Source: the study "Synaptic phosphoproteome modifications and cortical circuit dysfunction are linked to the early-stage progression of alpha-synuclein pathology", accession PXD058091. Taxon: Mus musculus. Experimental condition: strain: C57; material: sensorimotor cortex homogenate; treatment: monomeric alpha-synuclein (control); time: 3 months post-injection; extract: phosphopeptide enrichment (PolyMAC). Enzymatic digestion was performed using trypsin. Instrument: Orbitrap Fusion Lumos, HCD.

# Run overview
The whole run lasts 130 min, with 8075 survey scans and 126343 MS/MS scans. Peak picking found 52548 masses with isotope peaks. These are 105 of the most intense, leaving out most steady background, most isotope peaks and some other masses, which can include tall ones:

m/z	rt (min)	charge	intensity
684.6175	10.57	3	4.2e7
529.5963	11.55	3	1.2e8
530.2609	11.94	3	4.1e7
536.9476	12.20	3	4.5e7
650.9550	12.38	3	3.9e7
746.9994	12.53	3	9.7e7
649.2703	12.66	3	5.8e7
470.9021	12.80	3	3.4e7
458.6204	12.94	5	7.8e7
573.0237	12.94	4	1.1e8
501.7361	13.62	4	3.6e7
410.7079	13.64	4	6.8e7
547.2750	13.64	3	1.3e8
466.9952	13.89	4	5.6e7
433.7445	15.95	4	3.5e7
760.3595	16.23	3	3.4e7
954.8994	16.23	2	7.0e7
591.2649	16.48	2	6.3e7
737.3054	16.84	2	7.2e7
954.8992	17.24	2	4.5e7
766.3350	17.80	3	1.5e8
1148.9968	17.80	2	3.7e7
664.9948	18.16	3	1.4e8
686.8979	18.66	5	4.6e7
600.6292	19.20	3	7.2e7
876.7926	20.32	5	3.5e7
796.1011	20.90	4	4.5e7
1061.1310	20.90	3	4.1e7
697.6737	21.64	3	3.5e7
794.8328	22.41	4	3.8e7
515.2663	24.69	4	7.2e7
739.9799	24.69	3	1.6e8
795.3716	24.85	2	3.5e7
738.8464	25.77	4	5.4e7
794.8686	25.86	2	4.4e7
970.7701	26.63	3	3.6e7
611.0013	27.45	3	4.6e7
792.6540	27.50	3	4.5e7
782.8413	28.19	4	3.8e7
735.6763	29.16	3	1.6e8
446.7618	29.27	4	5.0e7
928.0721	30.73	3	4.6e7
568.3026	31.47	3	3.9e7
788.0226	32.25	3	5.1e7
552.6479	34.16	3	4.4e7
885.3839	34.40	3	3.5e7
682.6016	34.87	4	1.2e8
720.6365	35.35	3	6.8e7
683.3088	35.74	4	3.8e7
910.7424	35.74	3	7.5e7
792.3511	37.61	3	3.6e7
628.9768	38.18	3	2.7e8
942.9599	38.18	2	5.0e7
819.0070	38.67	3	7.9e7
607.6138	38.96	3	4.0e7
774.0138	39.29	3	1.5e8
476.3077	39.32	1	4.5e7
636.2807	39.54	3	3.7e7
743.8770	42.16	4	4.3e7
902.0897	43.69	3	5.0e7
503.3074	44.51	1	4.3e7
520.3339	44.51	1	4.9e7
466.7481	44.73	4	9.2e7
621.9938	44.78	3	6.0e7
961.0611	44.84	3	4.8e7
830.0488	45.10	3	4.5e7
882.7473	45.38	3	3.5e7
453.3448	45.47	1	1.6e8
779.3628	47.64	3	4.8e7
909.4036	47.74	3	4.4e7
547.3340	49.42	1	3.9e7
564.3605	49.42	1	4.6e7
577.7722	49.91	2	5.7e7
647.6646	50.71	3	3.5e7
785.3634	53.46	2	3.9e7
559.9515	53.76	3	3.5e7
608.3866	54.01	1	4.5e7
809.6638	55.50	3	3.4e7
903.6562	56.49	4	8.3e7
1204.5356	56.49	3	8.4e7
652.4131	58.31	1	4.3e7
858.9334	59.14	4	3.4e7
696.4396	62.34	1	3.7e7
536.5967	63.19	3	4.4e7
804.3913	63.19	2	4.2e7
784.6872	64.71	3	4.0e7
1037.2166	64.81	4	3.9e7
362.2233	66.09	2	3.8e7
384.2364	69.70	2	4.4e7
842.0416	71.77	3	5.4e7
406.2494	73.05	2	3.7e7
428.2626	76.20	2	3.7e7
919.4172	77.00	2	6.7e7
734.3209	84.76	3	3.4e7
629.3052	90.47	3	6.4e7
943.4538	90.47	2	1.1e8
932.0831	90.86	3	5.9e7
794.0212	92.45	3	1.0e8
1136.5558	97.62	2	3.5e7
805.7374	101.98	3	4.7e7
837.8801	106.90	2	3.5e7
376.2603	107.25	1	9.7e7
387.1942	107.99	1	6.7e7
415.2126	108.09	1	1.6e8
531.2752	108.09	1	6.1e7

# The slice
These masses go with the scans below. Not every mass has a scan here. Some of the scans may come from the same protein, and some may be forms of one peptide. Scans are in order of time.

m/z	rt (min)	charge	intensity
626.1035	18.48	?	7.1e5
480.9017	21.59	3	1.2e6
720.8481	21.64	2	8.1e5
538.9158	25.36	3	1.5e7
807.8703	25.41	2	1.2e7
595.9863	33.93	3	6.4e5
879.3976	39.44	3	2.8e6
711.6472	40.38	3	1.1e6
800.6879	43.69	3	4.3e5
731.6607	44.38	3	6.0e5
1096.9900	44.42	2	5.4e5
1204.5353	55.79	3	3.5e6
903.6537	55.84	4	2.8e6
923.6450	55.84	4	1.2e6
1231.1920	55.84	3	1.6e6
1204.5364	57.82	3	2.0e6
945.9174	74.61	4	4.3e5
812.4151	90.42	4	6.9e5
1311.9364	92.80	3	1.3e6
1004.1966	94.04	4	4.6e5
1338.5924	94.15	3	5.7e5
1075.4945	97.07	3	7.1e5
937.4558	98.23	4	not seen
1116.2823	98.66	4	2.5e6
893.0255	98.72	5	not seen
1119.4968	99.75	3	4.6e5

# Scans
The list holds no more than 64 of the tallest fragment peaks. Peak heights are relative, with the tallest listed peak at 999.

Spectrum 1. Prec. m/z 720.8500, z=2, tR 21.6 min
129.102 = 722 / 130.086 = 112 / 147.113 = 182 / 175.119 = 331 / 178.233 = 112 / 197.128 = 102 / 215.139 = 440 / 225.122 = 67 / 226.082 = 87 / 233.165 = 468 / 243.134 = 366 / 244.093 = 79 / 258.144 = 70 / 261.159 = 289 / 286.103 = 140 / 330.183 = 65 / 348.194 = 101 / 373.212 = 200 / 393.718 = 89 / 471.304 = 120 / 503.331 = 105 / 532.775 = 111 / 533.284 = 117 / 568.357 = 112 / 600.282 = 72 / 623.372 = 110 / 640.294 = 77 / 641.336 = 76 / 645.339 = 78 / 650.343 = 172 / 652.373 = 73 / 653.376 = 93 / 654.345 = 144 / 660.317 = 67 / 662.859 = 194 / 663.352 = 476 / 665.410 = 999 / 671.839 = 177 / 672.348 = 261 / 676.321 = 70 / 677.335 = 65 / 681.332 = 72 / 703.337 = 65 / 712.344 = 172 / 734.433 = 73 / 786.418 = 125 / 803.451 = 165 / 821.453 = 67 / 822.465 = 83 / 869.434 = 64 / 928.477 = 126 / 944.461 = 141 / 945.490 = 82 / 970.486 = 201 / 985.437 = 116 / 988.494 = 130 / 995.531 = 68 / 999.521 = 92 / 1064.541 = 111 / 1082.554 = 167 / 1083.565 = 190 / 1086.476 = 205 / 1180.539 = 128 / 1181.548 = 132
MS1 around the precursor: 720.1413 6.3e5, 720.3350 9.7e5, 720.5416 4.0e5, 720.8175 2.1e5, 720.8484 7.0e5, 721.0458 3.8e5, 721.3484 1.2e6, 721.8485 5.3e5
Likeliest peptide: LFSSSSS[Phospho]PPPAKR 90%; alternatively LFSSSS[Phospho]SPPPAKR 5%
Protein: C-Jun-amino-terminal kinase-interacting protein 3 (Mapk8ip3, Q9ESN9)
Peak labels, taking the likeliest candidate:
m/z 175.12: y1
m/z 233.17: a2
m/z 261.16: b2
m/z 330.18: b3-18
m/z 348.19: b3
m/z 471.30: y4
m/z 568.36: y5
m/z 665.41: y6
m/z 712.34: p-17^2+
m/z 734.43: y7-98
m/z 821.45: y8-98
m/z 995.53: y10-98
m/z 1082.55: y11-98
m/z 1083.57: y11-98 M+1
m/z 1180.54: y11
m/z 1181.55: y11 M+1

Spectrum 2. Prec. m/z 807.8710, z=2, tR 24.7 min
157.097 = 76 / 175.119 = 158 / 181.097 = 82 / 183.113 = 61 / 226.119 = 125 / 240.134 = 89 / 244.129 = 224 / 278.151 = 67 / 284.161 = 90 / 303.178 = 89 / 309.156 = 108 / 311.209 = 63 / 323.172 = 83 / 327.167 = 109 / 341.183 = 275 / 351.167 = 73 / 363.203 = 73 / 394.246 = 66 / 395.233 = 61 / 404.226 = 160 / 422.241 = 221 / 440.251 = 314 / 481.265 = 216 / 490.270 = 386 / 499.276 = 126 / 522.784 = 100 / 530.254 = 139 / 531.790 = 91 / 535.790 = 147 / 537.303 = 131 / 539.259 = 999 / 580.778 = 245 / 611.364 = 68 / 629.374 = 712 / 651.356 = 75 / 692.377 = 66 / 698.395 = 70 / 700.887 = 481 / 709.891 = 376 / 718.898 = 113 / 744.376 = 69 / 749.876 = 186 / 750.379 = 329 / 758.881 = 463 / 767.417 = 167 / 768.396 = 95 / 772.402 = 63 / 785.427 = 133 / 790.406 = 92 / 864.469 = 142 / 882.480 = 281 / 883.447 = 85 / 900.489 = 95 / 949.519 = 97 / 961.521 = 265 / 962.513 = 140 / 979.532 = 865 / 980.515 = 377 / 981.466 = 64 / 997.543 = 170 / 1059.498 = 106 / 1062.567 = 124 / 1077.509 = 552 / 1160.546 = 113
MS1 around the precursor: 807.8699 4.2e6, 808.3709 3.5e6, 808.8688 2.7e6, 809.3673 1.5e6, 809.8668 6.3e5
Likeliest peptide: VGSLT[Phospho]PPSS[Phospho]PKTQR 95%
Protein: AP2-associated protein kinase 1 (Aak1, Q3UHJ0)
Peak labels:
m/z 157.10: b2
m/z 175.12: y1
m/z 226.12: b3-18
m/z 244.13: b3
m/z 303.18: y2
m/z 404.23: y3
m/z 440.25: b5-98
m/z 490.27: y9-98^2+
m/z 530.25: y9-18^2+
m/z 537.30: b6-98
m/z 539.26: y9^2+
m/z 580.78: y10-98^2+
m/z 611.36: y5-18
m/z 629.37: y5
m/z 698.40: y6-98
m/z 758.88: p-98^2+
m/z 785.43: y7-98
m/z 882.48: y8-98
m/z 979.53: y9-98
m/z 1059.50: y9-18
m/z 1077.51: y9
m/z 1160.55: y10-98

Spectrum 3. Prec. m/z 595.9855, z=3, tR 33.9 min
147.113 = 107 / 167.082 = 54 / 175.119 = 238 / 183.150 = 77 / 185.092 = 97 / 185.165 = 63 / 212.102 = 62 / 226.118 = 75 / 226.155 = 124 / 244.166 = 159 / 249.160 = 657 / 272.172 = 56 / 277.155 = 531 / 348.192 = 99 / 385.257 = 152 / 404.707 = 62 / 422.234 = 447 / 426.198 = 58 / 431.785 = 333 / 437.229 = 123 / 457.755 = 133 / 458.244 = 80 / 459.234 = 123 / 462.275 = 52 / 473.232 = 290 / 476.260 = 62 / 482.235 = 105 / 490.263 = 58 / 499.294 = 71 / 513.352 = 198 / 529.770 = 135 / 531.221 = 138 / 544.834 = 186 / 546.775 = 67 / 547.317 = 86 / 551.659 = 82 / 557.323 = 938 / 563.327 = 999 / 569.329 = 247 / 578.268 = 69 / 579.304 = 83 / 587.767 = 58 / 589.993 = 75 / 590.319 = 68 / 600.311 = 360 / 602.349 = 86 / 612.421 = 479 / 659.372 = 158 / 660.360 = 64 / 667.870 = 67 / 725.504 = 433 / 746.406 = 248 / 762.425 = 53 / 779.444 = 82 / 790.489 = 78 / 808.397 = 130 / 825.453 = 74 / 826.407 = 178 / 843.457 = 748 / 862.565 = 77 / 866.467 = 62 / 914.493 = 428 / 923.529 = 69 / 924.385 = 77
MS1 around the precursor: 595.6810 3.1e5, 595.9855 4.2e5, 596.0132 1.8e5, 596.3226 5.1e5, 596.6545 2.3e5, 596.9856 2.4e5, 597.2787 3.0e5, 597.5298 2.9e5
Likeliest peptide: RTSVSS[Phospho]PEHLVKPLR 50%; alternatively RTSVS[Phospho]SPEHLVKPLR 25%; alternatively RTS[Phospho]VSSPEHLVKPLR 10%; alternatively RT[Phospho]SVSSPEHLVKPLR 5%
Protein: DENN domain containing 1A (Dennd1a, A2ALU3)
Peak labels, taking the likeliest candidate:
m/z 175.12: y1
m/z 385.26: y3
m/z 431.79: y7^2+
m/z 482.24: b9-98^2+
m/z 513.35: y4
m/z 531.22: b9^2+
m/z 544.83: y9^2+
m/z 563.33: p-98^3+
m/z 587.77: b10^2+
m/z 600.31: b6-98
m/z 612.42: y5
m/z 725.50: y6
m/z 826.41: b8-98
m/z 862.57: y7
m/z 924.39: b8

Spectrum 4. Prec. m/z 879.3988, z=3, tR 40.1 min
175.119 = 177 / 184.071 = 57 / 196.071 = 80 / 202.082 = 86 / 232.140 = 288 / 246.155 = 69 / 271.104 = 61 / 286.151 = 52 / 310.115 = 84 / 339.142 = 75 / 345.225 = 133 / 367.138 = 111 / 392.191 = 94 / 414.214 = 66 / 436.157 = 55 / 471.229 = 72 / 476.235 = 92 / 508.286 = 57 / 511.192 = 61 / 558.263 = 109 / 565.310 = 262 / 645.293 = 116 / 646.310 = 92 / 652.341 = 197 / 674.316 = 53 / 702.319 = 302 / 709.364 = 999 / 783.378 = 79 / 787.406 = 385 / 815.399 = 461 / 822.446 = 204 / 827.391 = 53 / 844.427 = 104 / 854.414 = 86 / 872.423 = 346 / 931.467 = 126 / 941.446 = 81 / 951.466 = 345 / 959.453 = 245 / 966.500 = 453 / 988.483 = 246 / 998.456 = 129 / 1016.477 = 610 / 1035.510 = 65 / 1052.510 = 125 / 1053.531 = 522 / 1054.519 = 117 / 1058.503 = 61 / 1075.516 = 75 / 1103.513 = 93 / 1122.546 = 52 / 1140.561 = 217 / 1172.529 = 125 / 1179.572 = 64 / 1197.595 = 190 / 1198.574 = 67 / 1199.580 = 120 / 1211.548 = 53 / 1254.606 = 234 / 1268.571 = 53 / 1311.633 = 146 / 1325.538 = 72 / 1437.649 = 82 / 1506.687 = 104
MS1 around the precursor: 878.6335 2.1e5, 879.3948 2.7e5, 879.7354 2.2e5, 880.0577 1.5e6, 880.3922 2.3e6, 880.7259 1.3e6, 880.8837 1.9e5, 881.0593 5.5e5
Likeliest peptide: NSSPRSPTNS[Phospho]SEIFTPAHEENVR 45%; alternatively NSSPRSPTNSS[Phospho]EIFTPAHEENVR 40%
Protein: Mapk-regulated corepressor-interacting protein 1 (Mcrip1, Q3UGS4)
Peak labels, taking the likeliest candidate:
m/z 175.12: y1
m/z 184.07: b2-18
m/z 202.08: b2
m/z 271.10: b3-18
m/z 392.19: y6^2+
m/z 471.23: b9^2+
m/z 476.24: y8^2+
m/z 646.31: y5
m/z 783.38: y6
m/z 827.39: b8
m/z 854.41: y7
m/z 941.45: b9
m/z 951.47: y8
m/z 1052.51: y9
m/z 1199.58: y10

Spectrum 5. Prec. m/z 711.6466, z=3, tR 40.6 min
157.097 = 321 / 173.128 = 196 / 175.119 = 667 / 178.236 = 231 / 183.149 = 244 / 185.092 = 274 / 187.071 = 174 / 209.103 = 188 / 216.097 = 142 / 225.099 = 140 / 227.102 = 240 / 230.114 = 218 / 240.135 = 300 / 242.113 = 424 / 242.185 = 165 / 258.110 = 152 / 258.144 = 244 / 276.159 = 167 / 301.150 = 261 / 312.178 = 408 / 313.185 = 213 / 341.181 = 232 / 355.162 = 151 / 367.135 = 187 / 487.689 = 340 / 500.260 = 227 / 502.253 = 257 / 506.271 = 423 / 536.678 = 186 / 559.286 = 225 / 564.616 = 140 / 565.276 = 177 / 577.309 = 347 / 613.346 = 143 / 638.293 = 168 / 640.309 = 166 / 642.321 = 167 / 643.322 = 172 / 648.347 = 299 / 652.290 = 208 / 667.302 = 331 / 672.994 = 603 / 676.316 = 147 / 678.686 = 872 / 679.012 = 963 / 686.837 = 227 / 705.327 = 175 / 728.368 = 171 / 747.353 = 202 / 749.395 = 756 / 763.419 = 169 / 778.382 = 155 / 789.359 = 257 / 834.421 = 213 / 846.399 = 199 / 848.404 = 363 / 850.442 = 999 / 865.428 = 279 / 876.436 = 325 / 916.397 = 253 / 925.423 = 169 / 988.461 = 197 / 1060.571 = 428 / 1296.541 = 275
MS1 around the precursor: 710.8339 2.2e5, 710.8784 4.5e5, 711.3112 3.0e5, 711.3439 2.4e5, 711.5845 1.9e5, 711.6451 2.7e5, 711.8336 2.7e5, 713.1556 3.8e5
Likeliest peptide: DNHSQADHS[Phospho]PLTTAAPFSR at M+1 55%; alternatively DNHS[Phospho]QADHSPLTTAAPFSR at M+1 35%
Protein: SH3 domain-binding protein 1 (Sh3bp1, P55194)
Peak labels, taking the likeliest candidate:
m/z 175.12: y1
m/z 240.14: int(AAP)
m/z 341.18: int(TAAP)
m/z 367.14: b3
m/z 487.69: b9-98^2+
m/z 506.27: y4
m/z 536.68: b9^2+
m/z 577.31: y5
m/z 648.35: y6
m/z 749.40: y7
m/z 850.44: y8
m/z 1060.57: y10

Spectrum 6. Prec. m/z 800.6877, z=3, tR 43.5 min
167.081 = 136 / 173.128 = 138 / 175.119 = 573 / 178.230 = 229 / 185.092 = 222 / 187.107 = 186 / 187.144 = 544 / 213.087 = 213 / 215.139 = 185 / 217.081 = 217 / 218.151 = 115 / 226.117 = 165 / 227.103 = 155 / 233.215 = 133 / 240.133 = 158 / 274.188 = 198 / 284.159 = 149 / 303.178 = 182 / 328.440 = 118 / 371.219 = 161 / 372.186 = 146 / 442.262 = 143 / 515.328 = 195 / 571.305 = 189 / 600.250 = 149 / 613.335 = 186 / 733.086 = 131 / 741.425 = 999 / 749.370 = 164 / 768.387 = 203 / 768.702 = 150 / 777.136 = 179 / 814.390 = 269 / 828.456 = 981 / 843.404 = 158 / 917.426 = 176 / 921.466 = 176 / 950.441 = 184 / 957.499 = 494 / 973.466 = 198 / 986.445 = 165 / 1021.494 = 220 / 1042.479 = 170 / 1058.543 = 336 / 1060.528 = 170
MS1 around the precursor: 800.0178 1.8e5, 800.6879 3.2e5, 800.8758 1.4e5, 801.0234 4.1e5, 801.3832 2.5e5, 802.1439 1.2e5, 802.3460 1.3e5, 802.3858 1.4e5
Likeliest peptide: TLKES[Phospho]DSAEGDETESPEQLVR 55%; alternatively TLKESDS[Phospho]AEGDETESPEQLVR 40%
Protein: DENN domain containing 1A (Dennd1a, A2ALU3)
Peak labels, taking the likeliest candidate:
m/z 167.08: int(SP-18)
m/z 175.12: y1
m/z 185.09: int(SP)
m/z 187.14: a2
m/z 215.14: b2
m/z 217.08: int(ES)
m/z 227.10: int(PE)
m/z 274.19: y2
m/z 371.22: y6^2+
m/z 372.19: b7-98^2+
m/z 515.33: y4
m/z 741.43: y6
m/z 814.39: b8-98
m/z 828.46: y7
m/z 957.50: y8
m/z 1058.54: y9

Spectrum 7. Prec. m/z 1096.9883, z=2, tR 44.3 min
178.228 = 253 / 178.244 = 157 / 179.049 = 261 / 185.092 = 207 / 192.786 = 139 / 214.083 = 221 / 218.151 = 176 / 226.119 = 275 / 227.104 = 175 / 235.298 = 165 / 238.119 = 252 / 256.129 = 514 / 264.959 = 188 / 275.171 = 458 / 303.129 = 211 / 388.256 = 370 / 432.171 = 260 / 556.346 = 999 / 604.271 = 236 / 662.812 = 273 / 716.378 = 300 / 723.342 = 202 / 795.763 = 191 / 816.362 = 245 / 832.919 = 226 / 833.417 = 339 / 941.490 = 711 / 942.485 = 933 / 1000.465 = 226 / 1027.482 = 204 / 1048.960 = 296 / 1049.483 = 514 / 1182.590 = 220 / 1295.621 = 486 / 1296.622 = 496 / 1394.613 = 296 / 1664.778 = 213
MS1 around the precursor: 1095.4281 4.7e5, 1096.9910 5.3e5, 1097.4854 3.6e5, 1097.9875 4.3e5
Likeliest peptide: SSGAEPSALGGGGGS[Phospho]PGAC[Carbamidomethyl]PALGAK 90%
Protein: Reticulon-3 (Rtn3, Q9ES97)
Peak labels:
m/z 214.08: b3-18
m/z 218.15: y2
m/z 226.12: int(PGA)
m/z 238.12: int(PSA-18)
m/z 256.13: int(PSA)
m/z 275.17: y3
m/z 303.13: b4
m/z 388.26: y4
m/z 432.17: b5
m/z 556.35: y6
m/z 716.38: y7
m/z 941.49: y10
m/z 1295.62: y16-98
m/z 1296.62: y16-98 M+1

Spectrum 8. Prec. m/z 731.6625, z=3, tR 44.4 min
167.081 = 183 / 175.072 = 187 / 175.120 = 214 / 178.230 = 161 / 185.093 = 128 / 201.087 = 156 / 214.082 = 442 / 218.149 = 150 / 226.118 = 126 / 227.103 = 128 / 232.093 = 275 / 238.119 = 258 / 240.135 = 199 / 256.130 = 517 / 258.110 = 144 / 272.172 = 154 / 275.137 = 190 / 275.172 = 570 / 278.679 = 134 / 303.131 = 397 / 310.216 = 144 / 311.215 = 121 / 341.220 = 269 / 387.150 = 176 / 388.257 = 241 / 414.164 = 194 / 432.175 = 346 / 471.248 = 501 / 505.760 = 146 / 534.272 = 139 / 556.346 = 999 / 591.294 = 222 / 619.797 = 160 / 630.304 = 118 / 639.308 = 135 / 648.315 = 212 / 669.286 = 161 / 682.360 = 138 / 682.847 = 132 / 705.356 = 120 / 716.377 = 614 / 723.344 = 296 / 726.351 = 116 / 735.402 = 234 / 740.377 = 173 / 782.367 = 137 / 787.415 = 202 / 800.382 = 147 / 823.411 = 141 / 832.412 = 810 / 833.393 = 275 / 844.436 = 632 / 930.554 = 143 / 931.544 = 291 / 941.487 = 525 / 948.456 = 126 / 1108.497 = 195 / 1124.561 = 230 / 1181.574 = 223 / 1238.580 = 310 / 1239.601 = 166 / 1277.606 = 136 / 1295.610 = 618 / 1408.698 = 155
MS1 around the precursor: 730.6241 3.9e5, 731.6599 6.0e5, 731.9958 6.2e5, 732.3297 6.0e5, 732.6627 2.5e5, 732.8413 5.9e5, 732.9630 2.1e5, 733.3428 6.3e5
The same neutral mass as scan 7, at another charge and at about the same time. The peaks in common include that scan's b4, b5, y2, y3, y4, y6, y7 and y10.
Likeliest peptide: SSGAEPSALGGGGGS[Phospho]PGAC[Carbamidomethyl]PALGAK 99%
Protein: Reticulon-3 (Rtn3, Q9ES97)
Peak labels:
m/z 167.08: int(PS-18)
m/z 175.07: b2
m/z 185.09: int(PS)
m/z 201.09: int(AE)
m/z 214.08: b3-18
m/z 218.15: y2
m/z 226.12: int(PGA)
m/z 227.10: int(EP)
m/z 232.09: b3
m/z 238.12: int(PSA-18)
m/z 256.13: int(PSA)
m/z 258.11: int(GAE)
m/z 275.14: a4
m/z 275.17: y3
m/z 278.68: y6^2+
m/z 303.13: b4
m/z 388.26: y4
m/z 414.16: b5-18
m/z 432.18: b5
m/z 471.25: y10^2+
m/z 505.76: y11-98^2+
m/z 534.27: y12-98^2+
m/z 556.35: y6
m/z 591.29: y14-98^2+
m/z 619.80: y15-98^2+
m/z 648.32: y16-98^2+
m/z 669.29: b8-18
m/z 716.38: y7
m/z 740.38: y18-98^2+
m/z 782.37: b9-18
m/z 787.42: y8
m/z 800.38: b9
m/z 832.41: y20-98^2+
m/z 844.44: y9
m/z 941.49: y10
m/z 1108.50: y11
m/z 1124.56: y13-98
m/z 1181.57: y14-98
m/z 1295.61: y16-98
m/z 1408.70: y17-98

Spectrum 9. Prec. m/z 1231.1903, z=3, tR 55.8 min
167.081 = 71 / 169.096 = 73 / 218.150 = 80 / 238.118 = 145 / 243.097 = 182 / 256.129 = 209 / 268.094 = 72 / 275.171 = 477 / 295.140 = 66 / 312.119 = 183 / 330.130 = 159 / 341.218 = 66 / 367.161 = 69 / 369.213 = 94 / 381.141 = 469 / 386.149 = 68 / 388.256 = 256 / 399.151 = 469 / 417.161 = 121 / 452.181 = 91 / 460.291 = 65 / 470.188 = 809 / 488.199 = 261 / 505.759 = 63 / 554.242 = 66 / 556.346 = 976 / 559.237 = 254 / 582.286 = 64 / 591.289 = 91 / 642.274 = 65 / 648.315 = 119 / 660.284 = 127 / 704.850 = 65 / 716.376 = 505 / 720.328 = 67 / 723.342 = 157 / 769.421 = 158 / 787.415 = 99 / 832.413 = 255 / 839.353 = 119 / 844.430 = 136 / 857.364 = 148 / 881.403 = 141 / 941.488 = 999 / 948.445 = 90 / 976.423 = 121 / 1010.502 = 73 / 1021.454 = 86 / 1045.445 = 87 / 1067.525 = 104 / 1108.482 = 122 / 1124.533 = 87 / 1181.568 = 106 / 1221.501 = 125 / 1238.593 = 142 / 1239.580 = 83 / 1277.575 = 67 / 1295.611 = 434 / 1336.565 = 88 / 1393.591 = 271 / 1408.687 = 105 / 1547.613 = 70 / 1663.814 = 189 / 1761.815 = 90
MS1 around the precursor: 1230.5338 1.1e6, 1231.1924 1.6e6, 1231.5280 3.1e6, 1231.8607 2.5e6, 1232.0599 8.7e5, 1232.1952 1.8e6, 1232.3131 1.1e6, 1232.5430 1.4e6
Against scan 8, the neutral mass is about 1498.58 Da heavier. Recurring here: scan 8's y3, y4, y6, y7, y8, y9, y10 and y11.
Likeliest peptide: [Acetyl]-AESSAATQS[Phospho]PSVSSSSSGAEPSALGGGGGS[Phospho]PGAC[Carbamidomethyl]PALGAK 85%
Protein: Reticulon-3 (Rtn3, Q9ES97)
Peak labels:
m/z 169.10: int(PA)
m/z 218.15: y2
m/z 238.12: int(PSA-18)
m/z 243.10: b2
m/z 256.13: int(PSA)
m/z 275.17: y3
m/z 312.12: b3-18
m/z 330.13: b3
m/z 369.21: int(PSAL)
m/z 386.15: int(PGAC[Carbamidomethyl])
m/z 388.26: y4
m/z 399.15: b4-18
m/z 417.16: b4
m/z 470.19: b5-18
m/z 488.20: b5
m/z 505.76: y11-98^2+
m/z 554.24: int(PGAC[Carbamidomethyl]PA)
m/z 556.35: y6
m/z 559.24: b6
m/z 591.29: y14-98^2+
m/z 642.27: b7-18
m/z 648.32: y16-98^2+
m/z 660.28: b7
m/z 704.85: y17-98^2+
m/z 716.38: y7
m/z 787.42: y8
m/z 832.41: y20-98^2+
m/z 844.43: y9
m/z 857.36: b9-98
m/z 881.40: y20^2+
m/z 941.49: y10
m/z 1010.50: y11-98
m/z 1067.53: y12-98
m/z 1108.48: y11
m/z 1181.57: y14-98
m/z 1238.59: y15-98
m/z 1295.61: y16-98
m/z 1336.57: y15
m/z 1393.59: y16
m/z 1663.81: y20-98
m/z 1761.82: y20

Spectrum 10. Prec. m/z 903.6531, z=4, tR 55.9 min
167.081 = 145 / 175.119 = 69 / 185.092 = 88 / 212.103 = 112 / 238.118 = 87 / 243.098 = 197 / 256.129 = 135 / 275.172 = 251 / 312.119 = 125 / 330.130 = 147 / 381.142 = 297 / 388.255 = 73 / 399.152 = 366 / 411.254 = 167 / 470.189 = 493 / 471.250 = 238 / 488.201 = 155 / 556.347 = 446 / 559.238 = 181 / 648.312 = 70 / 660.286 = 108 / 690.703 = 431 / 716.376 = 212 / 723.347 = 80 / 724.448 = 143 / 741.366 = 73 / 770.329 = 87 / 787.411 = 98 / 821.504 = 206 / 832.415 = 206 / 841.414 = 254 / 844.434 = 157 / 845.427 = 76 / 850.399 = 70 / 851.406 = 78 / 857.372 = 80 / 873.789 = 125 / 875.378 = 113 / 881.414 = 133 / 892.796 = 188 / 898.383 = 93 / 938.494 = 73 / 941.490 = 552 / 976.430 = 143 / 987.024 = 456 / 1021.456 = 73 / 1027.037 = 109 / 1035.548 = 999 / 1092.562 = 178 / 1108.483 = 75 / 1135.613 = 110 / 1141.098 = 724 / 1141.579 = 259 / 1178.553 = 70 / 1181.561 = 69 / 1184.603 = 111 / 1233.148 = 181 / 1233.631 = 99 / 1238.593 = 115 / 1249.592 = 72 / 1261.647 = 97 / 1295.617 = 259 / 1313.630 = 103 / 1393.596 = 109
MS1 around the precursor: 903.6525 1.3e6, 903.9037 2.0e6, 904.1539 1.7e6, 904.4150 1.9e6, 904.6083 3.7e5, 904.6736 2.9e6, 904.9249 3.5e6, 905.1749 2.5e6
Relative to scan 9, this peptide measures about 79.97 Da lighter. The peaks in common include scan 9's y6, y7, y8, y9, y10, y11, y16 and y20^2+.
Likeliest peptide: [Acetyl]-AESSAATQSPSVSSSSSGAEPSALGGGGGS[Phospho]PGAC[Carbamidomethyl]PALGAK 90%
Protein: Reticulon-3 (Rtn3, Q9ES97)
Peak labels:
m/z 167.08: int(SP-18)
m/z 185.09: int(SP)
m/z 238.12: int(PSA-18)
m/z 243.10: b2
m/z 256.13: int(PSA)
m/z 275.17: y3
m/z 312.12: b3-18
m/z 330.13: b3
m/z 388.26: y4
m/z 399.15: b4-18
m/z 470.19: b5-18
m/z 471.25: y10^2+
m/z 488.20: b5
m/z 556.35: y6
m/z 559.24: b6
m/z 648.31: y16-98^2+
m/z 660.29: b7
m/z 716.38: y7
m/z 770.33: b8-18
m/z 787.41: y8
m/z 832.42: y20-98^2+
m/z 844.43: y9
m/z 857.37: b9-18
m/z 875.38: b9
m/z 881.41: y20^2+
m/z 941.49: y10
m/z 1108.48: y11
m/z 1178.55: y28-98^2+
m/z 1181.56: y14-98
m/z 1238.59: y15-98
m/z 1295.62: y16-98
m/z 1393.60: y16

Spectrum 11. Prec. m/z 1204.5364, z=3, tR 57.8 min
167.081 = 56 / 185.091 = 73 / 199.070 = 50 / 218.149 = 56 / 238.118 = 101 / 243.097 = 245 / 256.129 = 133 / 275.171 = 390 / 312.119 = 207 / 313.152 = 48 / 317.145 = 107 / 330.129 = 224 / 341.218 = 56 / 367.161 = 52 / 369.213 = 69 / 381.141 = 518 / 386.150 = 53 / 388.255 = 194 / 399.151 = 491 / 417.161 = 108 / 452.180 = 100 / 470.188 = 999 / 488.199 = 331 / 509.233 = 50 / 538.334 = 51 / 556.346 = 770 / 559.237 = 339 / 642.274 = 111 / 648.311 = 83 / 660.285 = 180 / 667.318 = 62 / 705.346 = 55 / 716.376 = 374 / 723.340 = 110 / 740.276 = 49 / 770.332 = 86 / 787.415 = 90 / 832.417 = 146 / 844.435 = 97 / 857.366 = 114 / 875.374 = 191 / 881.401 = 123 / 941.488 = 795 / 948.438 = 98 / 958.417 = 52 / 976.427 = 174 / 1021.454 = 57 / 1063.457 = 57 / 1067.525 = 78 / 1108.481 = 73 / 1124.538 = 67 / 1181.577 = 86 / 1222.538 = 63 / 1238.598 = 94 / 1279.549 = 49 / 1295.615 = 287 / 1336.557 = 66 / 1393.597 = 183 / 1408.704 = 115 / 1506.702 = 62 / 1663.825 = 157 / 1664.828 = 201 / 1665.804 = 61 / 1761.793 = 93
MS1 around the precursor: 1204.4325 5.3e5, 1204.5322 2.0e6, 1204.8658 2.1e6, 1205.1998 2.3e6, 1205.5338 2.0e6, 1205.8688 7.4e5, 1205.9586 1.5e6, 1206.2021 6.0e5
Same neutral mass as scan 10, at another charge, but 2 min later. Shared peaks include that scan's y6, y7, y8, y9, y10, y11, y16 and y20^2+.
Likeliest peptide: [Acetyl]-AESSAATQSPSVSSSSSGAEPSALGGGGGS[Phospho]PGAC[Carbamidomethyl]PALGAK 99%
Protein: Reticulon-3 (Rtn3, Q9ES97)
Peak labels:
m/z 167.08: int(SP-18)
m/z 185.09: int(SP)
m/z 218.15: y2
m/z 238.12: int(PSA-18)
m/z 243.10: b2
m/z 256.13: int(PSA)
m/z 275.17: y3
m/z 312.12: b3-18
m/z 313.15: int(QSP)
m/z 317.15: int(TQS)
m/z 330.13: b3
m/z 369.21: int(PSAL)
m/z 386.15: int(PGAC[Carbamidomethyl])
m/z 388.26: y4
m/z 399.15: b4-18
m/z 417.16: b4
m/z 470.19: b5-18
m/z 488.20: b5
m/z 556.35: y6
m/z 559.24: b6
m/z 642.27: b7-18
m/z 648.31: y16-98^2+
m/z 660.29: b7
m/z 716.38: y7
m/z 770.33: b8-18
m/z 787.42: y8
m/z 832.42: y20-98^2+
m/z 844.44: y9
m/z 857.37: b9-18
m/z 875.37: b9
m/z 881.40: y20^2+
m/z 941.49: y10
m/z 1067.53: y12-98
m/z 1108.48: y11
m/z 1181.58: y14-98
m/z 1222.54: y13
m/z 1238.60: y15-98
m/z 1279.55: y14
m/z 1295.62: y16-98
m/z 1393.60: y16
m/z 1408.70: y17-98
m/z 1663.83: y20-98
m/z 1664.83: y20-98 M+1
m/z 1761.79: y20

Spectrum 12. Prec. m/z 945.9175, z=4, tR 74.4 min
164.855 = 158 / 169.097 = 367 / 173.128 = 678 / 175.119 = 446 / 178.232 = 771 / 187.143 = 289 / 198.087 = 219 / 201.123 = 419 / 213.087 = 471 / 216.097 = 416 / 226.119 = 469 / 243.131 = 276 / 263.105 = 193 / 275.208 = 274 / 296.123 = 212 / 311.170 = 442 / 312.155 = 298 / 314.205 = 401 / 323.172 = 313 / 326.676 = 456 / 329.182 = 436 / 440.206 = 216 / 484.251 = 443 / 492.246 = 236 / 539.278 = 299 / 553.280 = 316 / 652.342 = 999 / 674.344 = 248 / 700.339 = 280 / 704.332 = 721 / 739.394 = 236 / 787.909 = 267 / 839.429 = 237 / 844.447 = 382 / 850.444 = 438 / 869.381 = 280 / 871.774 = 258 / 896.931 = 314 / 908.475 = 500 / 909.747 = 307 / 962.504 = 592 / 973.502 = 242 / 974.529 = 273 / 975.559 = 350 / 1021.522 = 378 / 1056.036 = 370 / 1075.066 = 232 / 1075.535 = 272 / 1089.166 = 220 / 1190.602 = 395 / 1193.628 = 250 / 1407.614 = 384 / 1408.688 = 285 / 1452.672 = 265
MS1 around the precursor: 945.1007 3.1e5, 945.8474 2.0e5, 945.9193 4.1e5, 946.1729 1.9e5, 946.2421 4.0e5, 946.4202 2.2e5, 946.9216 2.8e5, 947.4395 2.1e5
Likeliest peptide: TLKESDS[Phospho]AEGDETES[Phospho]PEQLVREPWGPTPAPPDR 60%; alternatively TLKES[Phospho]DSAEGDETES[Phospho]PEQLVREPWGPTPAPPDR 15%; alternatively T[Phospho]LKESDSAEGDETES[Phospho]PEQLVREPWGPTPAPPDR 5%
Protein: DENN domain containing 1A (Dennd1a, A2ALU3)
Peak labels, taking the likeliest candidate:
m/z 175.12: y1
m/z 187.14: a2
m/z 326.68: y6^2+
m/z 484.25: y4
m/z 652.34: y6
m/z 674.34: b6
m/z 787.91: y14^2+
m/z 844.45: y15^2+
m/z 850.44: y8
m/z 908.48: y16^2+
m/z 1021.52: y18^2+
m/z 1056.04: y19-98^2+
m/z 1075.54: y10-18
m/z 1190.60: y11

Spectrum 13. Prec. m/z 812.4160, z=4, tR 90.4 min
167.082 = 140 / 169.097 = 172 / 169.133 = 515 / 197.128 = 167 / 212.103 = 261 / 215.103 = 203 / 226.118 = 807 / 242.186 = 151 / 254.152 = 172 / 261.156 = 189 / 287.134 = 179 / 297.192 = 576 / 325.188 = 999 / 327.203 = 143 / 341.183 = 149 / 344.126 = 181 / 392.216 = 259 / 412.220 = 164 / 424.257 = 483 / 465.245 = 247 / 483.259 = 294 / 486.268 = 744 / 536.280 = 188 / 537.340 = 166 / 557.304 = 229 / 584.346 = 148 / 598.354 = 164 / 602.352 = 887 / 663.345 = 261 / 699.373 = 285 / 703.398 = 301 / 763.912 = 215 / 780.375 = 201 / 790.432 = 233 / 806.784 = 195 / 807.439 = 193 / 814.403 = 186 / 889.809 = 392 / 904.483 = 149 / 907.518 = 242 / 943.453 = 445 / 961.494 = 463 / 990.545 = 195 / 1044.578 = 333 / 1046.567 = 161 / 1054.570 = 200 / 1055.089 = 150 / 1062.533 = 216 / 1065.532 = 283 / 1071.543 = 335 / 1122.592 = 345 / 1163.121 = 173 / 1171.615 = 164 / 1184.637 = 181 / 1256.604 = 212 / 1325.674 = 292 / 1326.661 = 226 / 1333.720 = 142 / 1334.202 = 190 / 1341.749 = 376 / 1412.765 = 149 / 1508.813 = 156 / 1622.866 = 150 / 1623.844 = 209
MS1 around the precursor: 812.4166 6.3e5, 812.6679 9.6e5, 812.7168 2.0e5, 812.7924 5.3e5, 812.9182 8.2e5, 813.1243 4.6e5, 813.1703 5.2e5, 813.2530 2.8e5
Likeliest peptide: ASAGPVPGAVVIAEGLHPSLPS[Phospho]PTGNSTPLGTSK 85%
Protein: TBC1 domain family member 10B (Tbc1d10b, Q8BHL3)
Peak labels:
m/z 212.10: b3-18
m/z 226.12: int(AGP)
m/z 254.15: int(GPV)
m/z 287.13: b4
m/z 325.19: int(AGPV)
m/z 327.20: int(GAVV)
m/z 392.22: y4
m/z 424.26: int(PGAVV)
m/z 465.25: b6-18
m/z 483.26: b6
m/z 537.34: int(PGAVVI)
m/z 584.35: y6-18
m/z 602.35: y6
m/z 663.35: y14-98^2+
m/z 703.40: y7
m/z 763.91: b17^2+
m/z 790.43: y8
m/z 807.44: b10
m/z 904.48: y9
m/z 961.49: y10
m/z 1062.53: y11
m/z 1065.53: y22-98^2+
m/z 1171.62: y24-98^2+
m/z 1325.67: y14-98
m/z 1333.72: y28-98^2+
m/z 1508.81: b17-18
m/z 1622.87: y17-98

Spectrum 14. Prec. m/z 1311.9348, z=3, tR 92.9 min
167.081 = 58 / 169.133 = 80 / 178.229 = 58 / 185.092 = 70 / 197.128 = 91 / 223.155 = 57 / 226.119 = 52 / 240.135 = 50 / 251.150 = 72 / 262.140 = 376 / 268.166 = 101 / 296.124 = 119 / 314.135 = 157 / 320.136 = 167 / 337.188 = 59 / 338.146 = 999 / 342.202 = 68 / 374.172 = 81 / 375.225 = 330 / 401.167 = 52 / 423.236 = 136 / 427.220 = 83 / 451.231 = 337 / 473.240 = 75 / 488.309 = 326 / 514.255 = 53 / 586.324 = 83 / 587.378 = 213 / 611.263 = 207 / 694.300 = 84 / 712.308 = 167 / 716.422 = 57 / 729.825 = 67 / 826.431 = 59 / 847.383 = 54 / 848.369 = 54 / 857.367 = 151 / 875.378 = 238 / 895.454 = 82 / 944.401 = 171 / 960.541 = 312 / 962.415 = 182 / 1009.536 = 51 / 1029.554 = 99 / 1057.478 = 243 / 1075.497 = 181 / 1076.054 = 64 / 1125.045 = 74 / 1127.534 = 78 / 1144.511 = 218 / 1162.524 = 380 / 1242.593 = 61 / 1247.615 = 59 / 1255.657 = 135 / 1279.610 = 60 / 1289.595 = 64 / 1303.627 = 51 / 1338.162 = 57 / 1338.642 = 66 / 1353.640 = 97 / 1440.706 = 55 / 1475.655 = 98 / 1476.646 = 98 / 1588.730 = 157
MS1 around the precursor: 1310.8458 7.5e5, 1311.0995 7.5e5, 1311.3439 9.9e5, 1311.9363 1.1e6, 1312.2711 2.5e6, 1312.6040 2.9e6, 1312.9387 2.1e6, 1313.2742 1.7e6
Likeliest peptide: AEHIC[Carbamidomethyl]TYSLSPSELPVASVEKDS[Phospho]PES[Phospho]PFEVIIDK 80%; alternatively AEHIC[Carbamidomethyl]TYSLSPSELPVAS[Phospho]VEKDSPES[Phospho]PFEVIIDK 15%
Protein: Reticulon-3 (Rtn3, Q9ES97)
Peak labels, taking the likeliest candidate:
m/z 167.08: int(SP-18)
m/z 169.13: int(PV-28)
m/z 185.09: int(SP)
m/z 197.13: int(PV)
m/z 223.16: int(HI-28)
m/z 226.12: b4^2+
m/z 251.15: int(HI)
m/z 262.14: y2
m/z 268.17: int(PVA)
m/z 296.12: int(PSE-18)
m/z 314.14: int(PSE)
m/z 320.14: b3-18
m/z 338.15: b3
m/z 342.20: int(EVI)
m/z 374.17: int(PFE)
m/z 375.23: y3
m/z 401.17: int(SPSE)
m/z 423.24: a4
m/z 427.22: int(PSEL)
m/z 451.23: b4
m/z 473.24: int(PFEV)
m/z 488.31: y4
m/z 586.32: int(PFEVI)
m/z 587.38: y5
m/z 611.26: b5
m/z 694.30: b6-18
m/z 712.31: b6
m/z 716.42: y6
m/z 847.38: a7
m/z 857.37: b7-18
m/z 875.38: b7
m/z 944.40: b8-18
m/z 960.54: y8
m/z 962.42: b8
m/z 1029.55: y9-98
m/z 1057.48: b9-18
m/z 1075.50: b9
m/z 1127.53: y9
m/z 1144.51: b10-18
m/z 1162.52: b10
m/z 1255.66: y11-98
m/z 1353.64: y11
m/z 1475.66: b13
m/z 1476.65: b13 M+1
m/z 1588.73: b14

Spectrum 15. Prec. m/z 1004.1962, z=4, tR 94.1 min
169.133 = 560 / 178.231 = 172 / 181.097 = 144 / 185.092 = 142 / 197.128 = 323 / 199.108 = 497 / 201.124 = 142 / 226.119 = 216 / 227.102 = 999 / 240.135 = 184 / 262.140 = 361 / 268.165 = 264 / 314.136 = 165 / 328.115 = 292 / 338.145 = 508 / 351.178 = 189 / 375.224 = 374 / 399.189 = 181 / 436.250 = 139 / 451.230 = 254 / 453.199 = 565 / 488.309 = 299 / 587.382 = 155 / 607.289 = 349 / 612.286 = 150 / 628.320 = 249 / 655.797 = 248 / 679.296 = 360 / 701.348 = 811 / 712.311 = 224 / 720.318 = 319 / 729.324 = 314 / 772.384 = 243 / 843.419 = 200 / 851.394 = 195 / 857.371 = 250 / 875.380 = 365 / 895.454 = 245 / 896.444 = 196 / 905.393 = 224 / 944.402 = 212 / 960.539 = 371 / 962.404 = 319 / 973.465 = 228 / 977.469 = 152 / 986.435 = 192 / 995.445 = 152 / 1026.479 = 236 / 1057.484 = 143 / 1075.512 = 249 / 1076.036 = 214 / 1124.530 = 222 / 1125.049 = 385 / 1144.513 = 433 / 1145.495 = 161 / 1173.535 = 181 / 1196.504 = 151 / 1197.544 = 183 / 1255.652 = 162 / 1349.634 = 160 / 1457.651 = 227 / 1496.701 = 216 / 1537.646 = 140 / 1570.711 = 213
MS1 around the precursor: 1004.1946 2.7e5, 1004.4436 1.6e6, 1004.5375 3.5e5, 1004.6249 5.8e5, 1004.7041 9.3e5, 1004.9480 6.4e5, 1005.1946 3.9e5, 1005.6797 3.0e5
Likeliest peptide: AEHIC[Carbamidomethyl]TYSLS[Phospho]PSELPVASVEKDS[Phospho]PES[Phospho]PFEVIIDK 55%; alternatively AEHIC[Carbamidomethyl]TYSLS[Phospho]PSELPVAS[Phospho]VEKDSPES[Phospho]PFEVIIDK 20%; alternatively AEHIC[Carbamidomethyl]TYSLSPS[Phospho]ELPVASVEKDS[Phospho]PES[Phospho]PFEVIIDK 5%
Protein: Reticulon-3 (Rtn3, Q9ES97), if the peptide is right
Peak labels, taking the likeliest candidate:
m/z 226.12: b4^2+
m/z 262.14: y2
m/z 268.17: int(PVA)
m/z 314.14: int(PSE)
m/z 338.15: b3
m/z 375.22: y3
m/z 451.23: b4
m/z 488.31: y4
m/z 587.38: y5
m/z 712.31: b6
m/z 729.32: b13-98^2+
m/z 857.37: b7-18
m/z 875.38: b7
m/z 944.40: b8-18
m/z 960.54: y8
m/z 962.40: b8
m/z 986.44: y33^4+
m/z 1026.48: y18-98^2+
m/z 1057.48: b9-18
m/z 1144.51: b10-98
m/z 1173.54: y20^2+
m/z 1255.65: y11-98
m/z 1457.65: b13-98
m/z 1570.71: b14-98

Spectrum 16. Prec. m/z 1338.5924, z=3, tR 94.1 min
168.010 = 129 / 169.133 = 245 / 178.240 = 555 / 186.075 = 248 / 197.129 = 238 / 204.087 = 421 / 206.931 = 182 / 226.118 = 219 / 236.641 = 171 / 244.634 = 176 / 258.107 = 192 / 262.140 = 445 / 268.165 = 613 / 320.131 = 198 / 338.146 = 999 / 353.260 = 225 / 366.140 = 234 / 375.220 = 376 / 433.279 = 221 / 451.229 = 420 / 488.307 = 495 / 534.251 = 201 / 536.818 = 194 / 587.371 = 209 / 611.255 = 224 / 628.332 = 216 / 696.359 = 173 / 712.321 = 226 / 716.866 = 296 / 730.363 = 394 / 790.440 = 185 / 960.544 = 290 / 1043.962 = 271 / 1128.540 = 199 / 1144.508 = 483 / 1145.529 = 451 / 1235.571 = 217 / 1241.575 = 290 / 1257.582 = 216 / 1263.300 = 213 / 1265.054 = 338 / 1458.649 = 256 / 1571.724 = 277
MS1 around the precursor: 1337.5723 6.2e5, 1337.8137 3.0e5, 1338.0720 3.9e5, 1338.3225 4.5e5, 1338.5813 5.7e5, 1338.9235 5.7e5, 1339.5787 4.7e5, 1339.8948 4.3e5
Likeliest peptide: AEHIC[Carbamidomethyl]TYSLS[Phospho]PSELPVASVEKDS[Phospho]PES[Phospho]PFEVIIDK 35%; alternatively AEHIC[Carbamidomethyl]TYS[Phospho]LSPSELPVASVEKDS[Phospho]PES[Phospho]PFEVIIDK 15%; alternatively AEHIC[Carbamidomethyl]TYSLS[Phospho]PS[Phospho]ELPVASVEKDSPES[Phospho]PFEVIIDK 10%; alternatively AEHIC[Carbamidomethyl]TYSLS[Phospho]PSELPVAS[Phospho]VEKDSPES[Phospho]PFEVIIDK 10%
Protein: Reticulon-3 (Rtn3, Q9ES97), if the peptide is right
Peak labels, taking the likeliest candidate:
m/z 226.12: b4^2+
m/z 262.14: y2
m/z 268.17: int(PVA)
m/z 320.13: b3-18
m/z 338.15: b3
m/z 375.22: y3
m/z 451.23: b4
m/z 488.31: y4
m/z 587.37: y5
m/z 611.26: b5
m/z 628.33: y11-98^2+
m/z 712.32: b6
m/z 960.54: y8
m/z 1144.51: b10-98
m/z 1241.58: b11-98

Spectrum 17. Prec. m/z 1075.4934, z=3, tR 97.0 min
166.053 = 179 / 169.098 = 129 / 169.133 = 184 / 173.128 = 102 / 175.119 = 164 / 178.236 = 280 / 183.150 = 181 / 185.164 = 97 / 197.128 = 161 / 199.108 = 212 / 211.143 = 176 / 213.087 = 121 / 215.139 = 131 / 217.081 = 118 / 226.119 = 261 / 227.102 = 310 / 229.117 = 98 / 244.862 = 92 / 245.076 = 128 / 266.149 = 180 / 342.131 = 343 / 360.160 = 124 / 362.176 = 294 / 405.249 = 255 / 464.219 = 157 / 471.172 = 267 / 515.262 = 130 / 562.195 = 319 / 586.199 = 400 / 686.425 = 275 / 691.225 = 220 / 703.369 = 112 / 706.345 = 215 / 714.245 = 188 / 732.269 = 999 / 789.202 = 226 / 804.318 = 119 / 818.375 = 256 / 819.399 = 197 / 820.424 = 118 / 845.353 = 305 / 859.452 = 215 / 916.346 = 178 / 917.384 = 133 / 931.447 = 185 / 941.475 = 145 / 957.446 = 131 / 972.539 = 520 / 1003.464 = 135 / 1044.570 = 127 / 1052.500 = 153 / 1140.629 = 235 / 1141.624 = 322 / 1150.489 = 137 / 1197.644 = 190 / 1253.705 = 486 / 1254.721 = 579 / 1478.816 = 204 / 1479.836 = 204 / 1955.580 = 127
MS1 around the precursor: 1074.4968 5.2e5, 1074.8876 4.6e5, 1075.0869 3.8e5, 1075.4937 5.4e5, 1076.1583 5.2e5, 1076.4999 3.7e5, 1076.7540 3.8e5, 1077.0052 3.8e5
Likeliest peptide: APLPPPLPEEVIPQPDS[Phospho]S[Phospho]LEILPEDEDGA 90%
Protein: TBC1 domain family member 17 (Tbc1d17, Q8BYH7)
Peak labels:
m/z 169.10: b2
m/z 342.13: int(PED)
m/z 405.25: int(PLPP)
m/z 471.17: int(PEDE)
m/z 586.20: int(PEDED)
m/z 686.43: b7
m/z 732.27: y7
m/z 845.35: y8
m/z 1140.63: b11
m/z 1141.62: b11 M+1
m/z 1253.71: b12
m/z 1478.82: b14

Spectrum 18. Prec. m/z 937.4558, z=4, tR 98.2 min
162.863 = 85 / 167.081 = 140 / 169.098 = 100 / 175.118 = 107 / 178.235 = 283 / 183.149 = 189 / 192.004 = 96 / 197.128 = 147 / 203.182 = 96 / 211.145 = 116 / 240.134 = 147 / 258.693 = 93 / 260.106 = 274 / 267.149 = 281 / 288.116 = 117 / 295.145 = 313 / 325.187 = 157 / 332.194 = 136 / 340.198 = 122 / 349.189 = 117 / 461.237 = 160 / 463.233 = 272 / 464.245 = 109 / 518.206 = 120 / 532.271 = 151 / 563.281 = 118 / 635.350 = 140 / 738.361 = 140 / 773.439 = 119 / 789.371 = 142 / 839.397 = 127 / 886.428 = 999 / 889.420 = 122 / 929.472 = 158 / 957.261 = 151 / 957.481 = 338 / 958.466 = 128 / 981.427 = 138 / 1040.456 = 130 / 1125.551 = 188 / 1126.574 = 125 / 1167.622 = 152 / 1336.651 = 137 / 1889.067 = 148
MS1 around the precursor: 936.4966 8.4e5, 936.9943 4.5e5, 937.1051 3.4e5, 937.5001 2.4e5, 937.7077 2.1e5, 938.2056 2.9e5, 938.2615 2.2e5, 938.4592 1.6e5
Likeliest peptide: FFVSVPGNVLATLNGSVLDS[Phospho]PSEGPGPAAPAADAEGQK 30%; alternatively FFVS[Phospho]VPGNVLATLNGSVLDSPSEGPGPAAPAADAEGQK 15%; alternatively FFVSVPGNVLATLNGS[Phospho]VLDSPSEGPGPAAPAADAEGQK 5%
Protein: C-Jun-amino-terminal kinase-interacting protein 3 (Mapk8ip3, Q9ESN9), if the peptide is right
Peak labels, taking the likeliest candidate:
m/z 169.10: int(PA)
m/z 197.13: int(VP)
m/z 240.13: int(PAA)
m/z 267.15: a2
m/z 295.15: b2
m/z 332.19: y3
m/z 461.24: y4
m/z 463.23: b4-18
m/z 532.27: y5
m/z 563.28: y12^2+
m/z 789.37: y8
m/z 886.43: y9
m/z 957.48: y10
m/z 1125.55: y12
m/z 1336.65: y15

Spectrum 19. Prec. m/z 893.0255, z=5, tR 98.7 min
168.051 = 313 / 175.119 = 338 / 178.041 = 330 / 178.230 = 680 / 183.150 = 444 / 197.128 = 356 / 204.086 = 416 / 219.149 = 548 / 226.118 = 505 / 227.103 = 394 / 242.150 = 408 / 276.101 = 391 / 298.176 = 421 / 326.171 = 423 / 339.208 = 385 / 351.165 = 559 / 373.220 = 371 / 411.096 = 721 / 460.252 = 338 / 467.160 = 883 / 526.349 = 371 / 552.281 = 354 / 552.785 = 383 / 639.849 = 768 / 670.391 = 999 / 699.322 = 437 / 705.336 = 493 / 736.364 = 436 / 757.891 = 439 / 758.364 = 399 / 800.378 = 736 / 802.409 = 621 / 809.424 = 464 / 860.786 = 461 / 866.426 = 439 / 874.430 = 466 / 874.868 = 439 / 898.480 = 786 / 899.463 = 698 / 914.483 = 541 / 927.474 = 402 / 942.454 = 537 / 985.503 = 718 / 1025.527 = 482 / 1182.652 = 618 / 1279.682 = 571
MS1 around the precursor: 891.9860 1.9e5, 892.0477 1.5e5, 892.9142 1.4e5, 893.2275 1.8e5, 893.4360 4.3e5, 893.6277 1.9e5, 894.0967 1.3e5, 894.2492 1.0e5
Likeliest peptide: QLTAC[Carbamidomethyl]PELPHNVQEILGLAQPEEPSS[Phospho]PS[Phospho]PPVSPMPLSPTR 25%; alternatively QLTAC[Carbamidomethyl]PELPHNVQEILGLAQPEEPS[Phospho]S[Phospho]PSPPVSPMPLSPTR 15%; alternatively QLTAC[Carbamidomethyl]PELPHNVQEILGLAQPEEPS[Phospho]SPS[Phospho]PPVSPMPLSPTR 10%
Protein: TBC1 domain family member 17 (Tbc1d17, Q8BYH7), if the peptide is right
Peak labels, taking the likeliest candidate:
m/z 175.12: y1
m/z 242.15: b2
m/z 298.18: int(PLS)
m/z 326.17: b3-17
m/z 373.22: y3
m/z 460.25: y4
m/z 639.85: y12^2+
m/z 670.39: y6
m/z 705.34: int(PHNVQE)
m/z 800.38: b14-18^2+
m/z 898.48: y8

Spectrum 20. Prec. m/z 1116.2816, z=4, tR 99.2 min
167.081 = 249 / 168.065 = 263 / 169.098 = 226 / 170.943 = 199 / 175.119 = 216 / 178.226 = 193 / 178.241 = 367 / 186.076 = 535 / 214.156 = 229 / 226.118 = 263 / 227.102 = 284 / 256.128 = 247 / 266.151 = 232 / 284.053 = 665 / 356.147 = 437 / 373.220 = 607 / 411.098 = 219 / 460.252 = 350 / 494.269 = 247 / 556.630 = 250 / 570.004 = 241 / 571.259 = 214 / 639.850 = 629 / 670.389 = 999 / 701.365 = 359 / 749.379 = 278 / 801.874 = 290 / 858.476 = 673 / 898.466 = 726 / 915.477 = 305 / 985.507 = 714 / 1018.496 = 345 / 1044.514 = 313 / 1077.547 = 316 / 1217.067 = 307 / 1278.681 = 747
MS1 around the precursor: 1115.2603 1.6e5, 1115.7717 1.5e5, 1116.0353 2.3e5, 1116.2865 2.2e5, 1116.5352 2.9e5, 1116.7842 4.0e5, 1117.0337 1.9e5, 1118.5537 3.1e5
Likeliest peptide: QLTAC[Carbamidomethyl]PELPHNVQEILGLAQPEEPSS[Phospho]PS[Phospho]PPVSPMPLSPTR at M+1 20%; alternatively QLTAC[Carbamidomethyl]PELPHNVQEILGLAQPEEPS[Phospho]S[Phospho]PSPPVSPMPLSPTR at M+1 10%; alternatively QLT[Phospho]AC[Carbamidomethyl]PELPHNVQEILGLAQPEEPSS[Phospho]PSPPVSPMPLSPTR at M+1 10%; alternatively QLTAC[Carbamidomethyl]PELPHNVQEILGLAQPEEPS[Phospho]SPS[Phospho]PPVSPMPLSPTR at M+1 5%
Protein: TBC1 domain family member 17 (Tbc1d17, Q8BYH7), if the peptide is right
Peak labels, taking the likeliest candidate:
m/z 175.12: y1
m/z 214.16: a2
m/z 356.15: int(PEE)
m/z 373.22: y3
m/z 460.25: y4
m/z 639.85: y12^2+
m/z 670.39: y6
m/z 985.51: y9
m/z 1278.68: y12

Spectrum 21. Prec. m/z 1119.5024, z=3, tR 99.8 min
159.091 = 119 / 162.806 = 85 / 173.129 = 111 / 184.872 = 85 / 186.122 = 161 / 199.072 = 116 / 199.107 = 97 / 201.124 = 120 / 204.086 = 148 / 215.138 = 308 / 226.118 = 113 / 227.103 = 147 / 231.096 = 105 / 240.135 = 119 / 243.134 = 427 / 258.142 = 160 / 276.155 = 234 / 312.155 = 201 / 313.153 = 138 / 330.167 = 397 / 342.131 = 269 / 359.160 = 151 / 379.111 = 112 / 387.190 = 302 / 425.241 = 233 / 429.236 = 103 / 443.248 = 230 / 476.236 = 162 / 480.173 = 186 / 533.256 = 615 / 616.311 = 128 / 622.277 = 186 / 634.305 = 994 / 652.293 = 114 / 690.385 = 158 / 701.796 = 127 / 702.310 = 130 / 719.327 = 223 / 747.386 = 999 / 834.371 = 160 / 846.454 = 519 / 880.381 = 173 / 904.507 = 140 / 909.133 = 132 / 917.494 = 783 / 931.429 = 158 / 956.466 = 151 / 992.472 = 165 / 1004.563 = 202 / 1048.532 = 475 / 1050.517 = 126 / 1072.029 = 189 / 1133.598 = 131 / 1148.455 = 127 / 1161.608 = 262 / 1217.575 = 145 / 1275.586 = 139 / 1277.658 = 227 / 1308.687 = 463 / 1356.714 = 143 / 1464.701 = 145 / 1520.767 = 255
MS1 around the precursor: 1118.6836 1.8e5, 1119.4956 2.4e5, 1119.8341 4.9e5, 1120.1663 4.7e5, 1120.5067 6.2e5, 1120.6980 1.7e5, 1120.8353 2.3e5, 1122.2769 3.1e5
Likeliest peptide: LESLLGKYVEDTDGS[Phospho]S[Phospho]PEDLMAVLTGAEEK 50%; alternatively LESLLGKYVEDT[Phospho]DGSS[Phospho]PEDLMAVLTGAEEK 25%; alternatively LESLLGKYVEDT[Phospho]DGS[Phospho]SPEDLMAVLTGAEEK 10%
Protein: Reticulon-3 (Rtn3, Q9ES97)
Peak labels, taking the likeliest candidate:
m/z 173.13: int(SL-28)
m/z 186.12: int(GK)
m/z 199.11: int(PE-28)
m/z 201.12: int(SL)
m/z 215.14: a2
m/z 227.10: int(PE)
m/z 243.13: b2
m/z 258.14: y2-18
m/z 276.16: y2
m/z 312.16: b3-18
m/z 330.17: b3
m/z 342.13: int(PED)
m/z 387.19: y3-18
m/z 425.24: b4-18
m/z 443.25: b4
m/z 476.24: y4
m/z 533.26: y5
m/z 634.31: y6
m/z 747.39: y7
m/z 846.45: y8
m/z 904.51: b8
m/z 917.49: y9
m/z 1048.53: y10
m/z 1161.61: y11
m/z 1520.77: b14

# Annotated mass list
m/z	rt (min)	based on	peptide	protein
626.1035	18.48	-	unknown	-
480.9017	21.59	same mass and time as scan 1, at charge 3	LFSSSSS[Phospho]PPPAKR (site uncertain)	Mapk8ip3
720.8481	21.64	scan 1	LFSSSSS[Phospho]PPPAKR (site uncertain)	Mapk8ip3
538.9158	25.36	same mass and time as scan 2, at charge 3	VGSLT[Phospho]PPSS[Phospho]PKTQR	Aak1
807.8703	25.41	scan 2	VGSLT[Phospho]PPSS[Phospho]PKTQR	Aak1
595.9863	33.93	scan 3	RTSVSS[Phospho]PEHLVKPLR (site uncertain)	Dennd1a
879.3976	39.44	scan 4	NSSPRSPTNS[Phospho]SEIFTPAHEENVR (site uncertain)	Mcrip1
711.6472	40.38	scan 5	DNHSQADHS[Phospho]PLTTAAPFSR at M+1 (site uncertain)	Sh3bp1
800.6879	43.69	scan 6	TLKES[Phospho]DSAEGDETESPEQLVR (site uncertain)	Dennd1a
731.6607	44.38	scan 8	SSGAEPSALGGGGGS[Phospho]PGAC[Carbamidomethyl]PALGAK	Rtn3
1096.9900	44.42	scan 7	SSGAEPSALGGGGGS[Phospho]PGAC[Carbamidomethyl]PALGAK	Rtn3
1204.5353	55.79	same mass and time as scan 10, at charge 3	[Acetyl]-AESSAATQSPSVSSSSSGAEPSALGGGGGS[Phospho]PGAC[Carbamidomethyl]PALGAK	Rtn3
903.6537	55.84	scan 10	[Acetyl]-AESSAATQSPSVSSSSSGAEPSALGGGGGS[Phospho]PGAC[Carbamidomethyl]PALGAK	Rtn3
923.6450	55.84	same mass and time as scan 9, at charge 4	[Acetyl]-AESSAATQS[Phospho]PSVSSSSSGAEPSALGGGGGS[Phospho]PGAC[Carbamidomethyl]PALGAK	Rtn3
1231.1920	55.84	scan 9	[Acetyl]-AESSAATQS[Phospho]PSVSSSSSGAEPSALGGGGGS[Phospho]PGAC[Carbamidomethyl]PALGAK	Rtn3
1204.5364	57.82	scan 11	[Acetyl]-AESSAATQSPSVSSSSSGAEPSALGGGGGS[Phospho]PGAC[Carbamidomethyl]PALGAK	Rtn3
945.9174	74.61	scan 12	TLKESDS[Phospho]AEGDETES[Phospho]PEQLVREPWGPTPAPPDR (site uncertain)	Dennd1a
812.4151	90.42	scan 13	ASAGPVPGAVVIAEGLHPSLPS[Phospho]PTGNSTPLGTSK	Tbc1d10b
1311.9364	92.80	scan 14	AEHIC[Carbamidomethyl]TYSLSPSELPVASVEKDS[Phospho]PES[Phospho]PFEVIIDK (site uncertain)	Rtn3
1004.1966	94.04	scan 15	AEHIC[Carbamidomethyl]TYSLS[Phospho]PSELPVASVEKDS[Phospho]PES[Phospho]PFEVIIDK (uncertain)	Rtn3, if the peptide is right
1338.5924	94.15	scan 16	AEHIC[Carbamidomethyl]TYSLS[Phospho]PSELPVASVEKDS[Phospho]PES[Phospho]PFEVIIDK (only a guess)	Rtn3, if the peptide is right
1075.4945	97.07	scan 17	APLPPPLPEEVIPQPDS[Phospho]S[Phospho]LEILPEDEDGA	Tbc1d17
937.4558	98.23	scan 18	FFVSVPGNVLATLNGSVLDS[Phospho]PSEGPGPAAPAADAEGQK (only a guess)	Mapk8ip3, if the peptide is right
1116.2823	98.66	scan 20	QLTAC[Carbamidomethyl]PELPHNVQEILGLAQPEEPSS[Phospho]PS[Phospho]PPVSPMPLSPTR at M+1 (only a guess)	Tbc1d17, if the peptide is right
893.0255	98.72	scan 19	QLTAC[Carbamidomethyl]PELPHNVQEILGLAQPEEPSS[Phospho]PS[Phospho]PPVSPMPLSPTR (only a guess)	Tbc1d17, if the peptide is right
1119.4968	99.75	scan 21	LESLLGKYVEDTDGS[Phospho]S[Phospho]PEDLMAVLTGAEEK (site uncertain)	Rtn3

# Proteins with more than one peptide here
- Scans 3, 6 and 12: 3 peptides of DENN domain containing 1A (Dennd1a, A2ALU3). These scans cover residues 81-95 and 138-170 of its 277 residues.
- Scans 7, 8, 9, 10, 11, 14 and 21: 4 peptides of Reticulon-3 (Rtn3, Q9ES97). These scans cover residues 2-41, 208-241 and 582-611 of its 964 residues. Scans 15 and 16 may belong here too.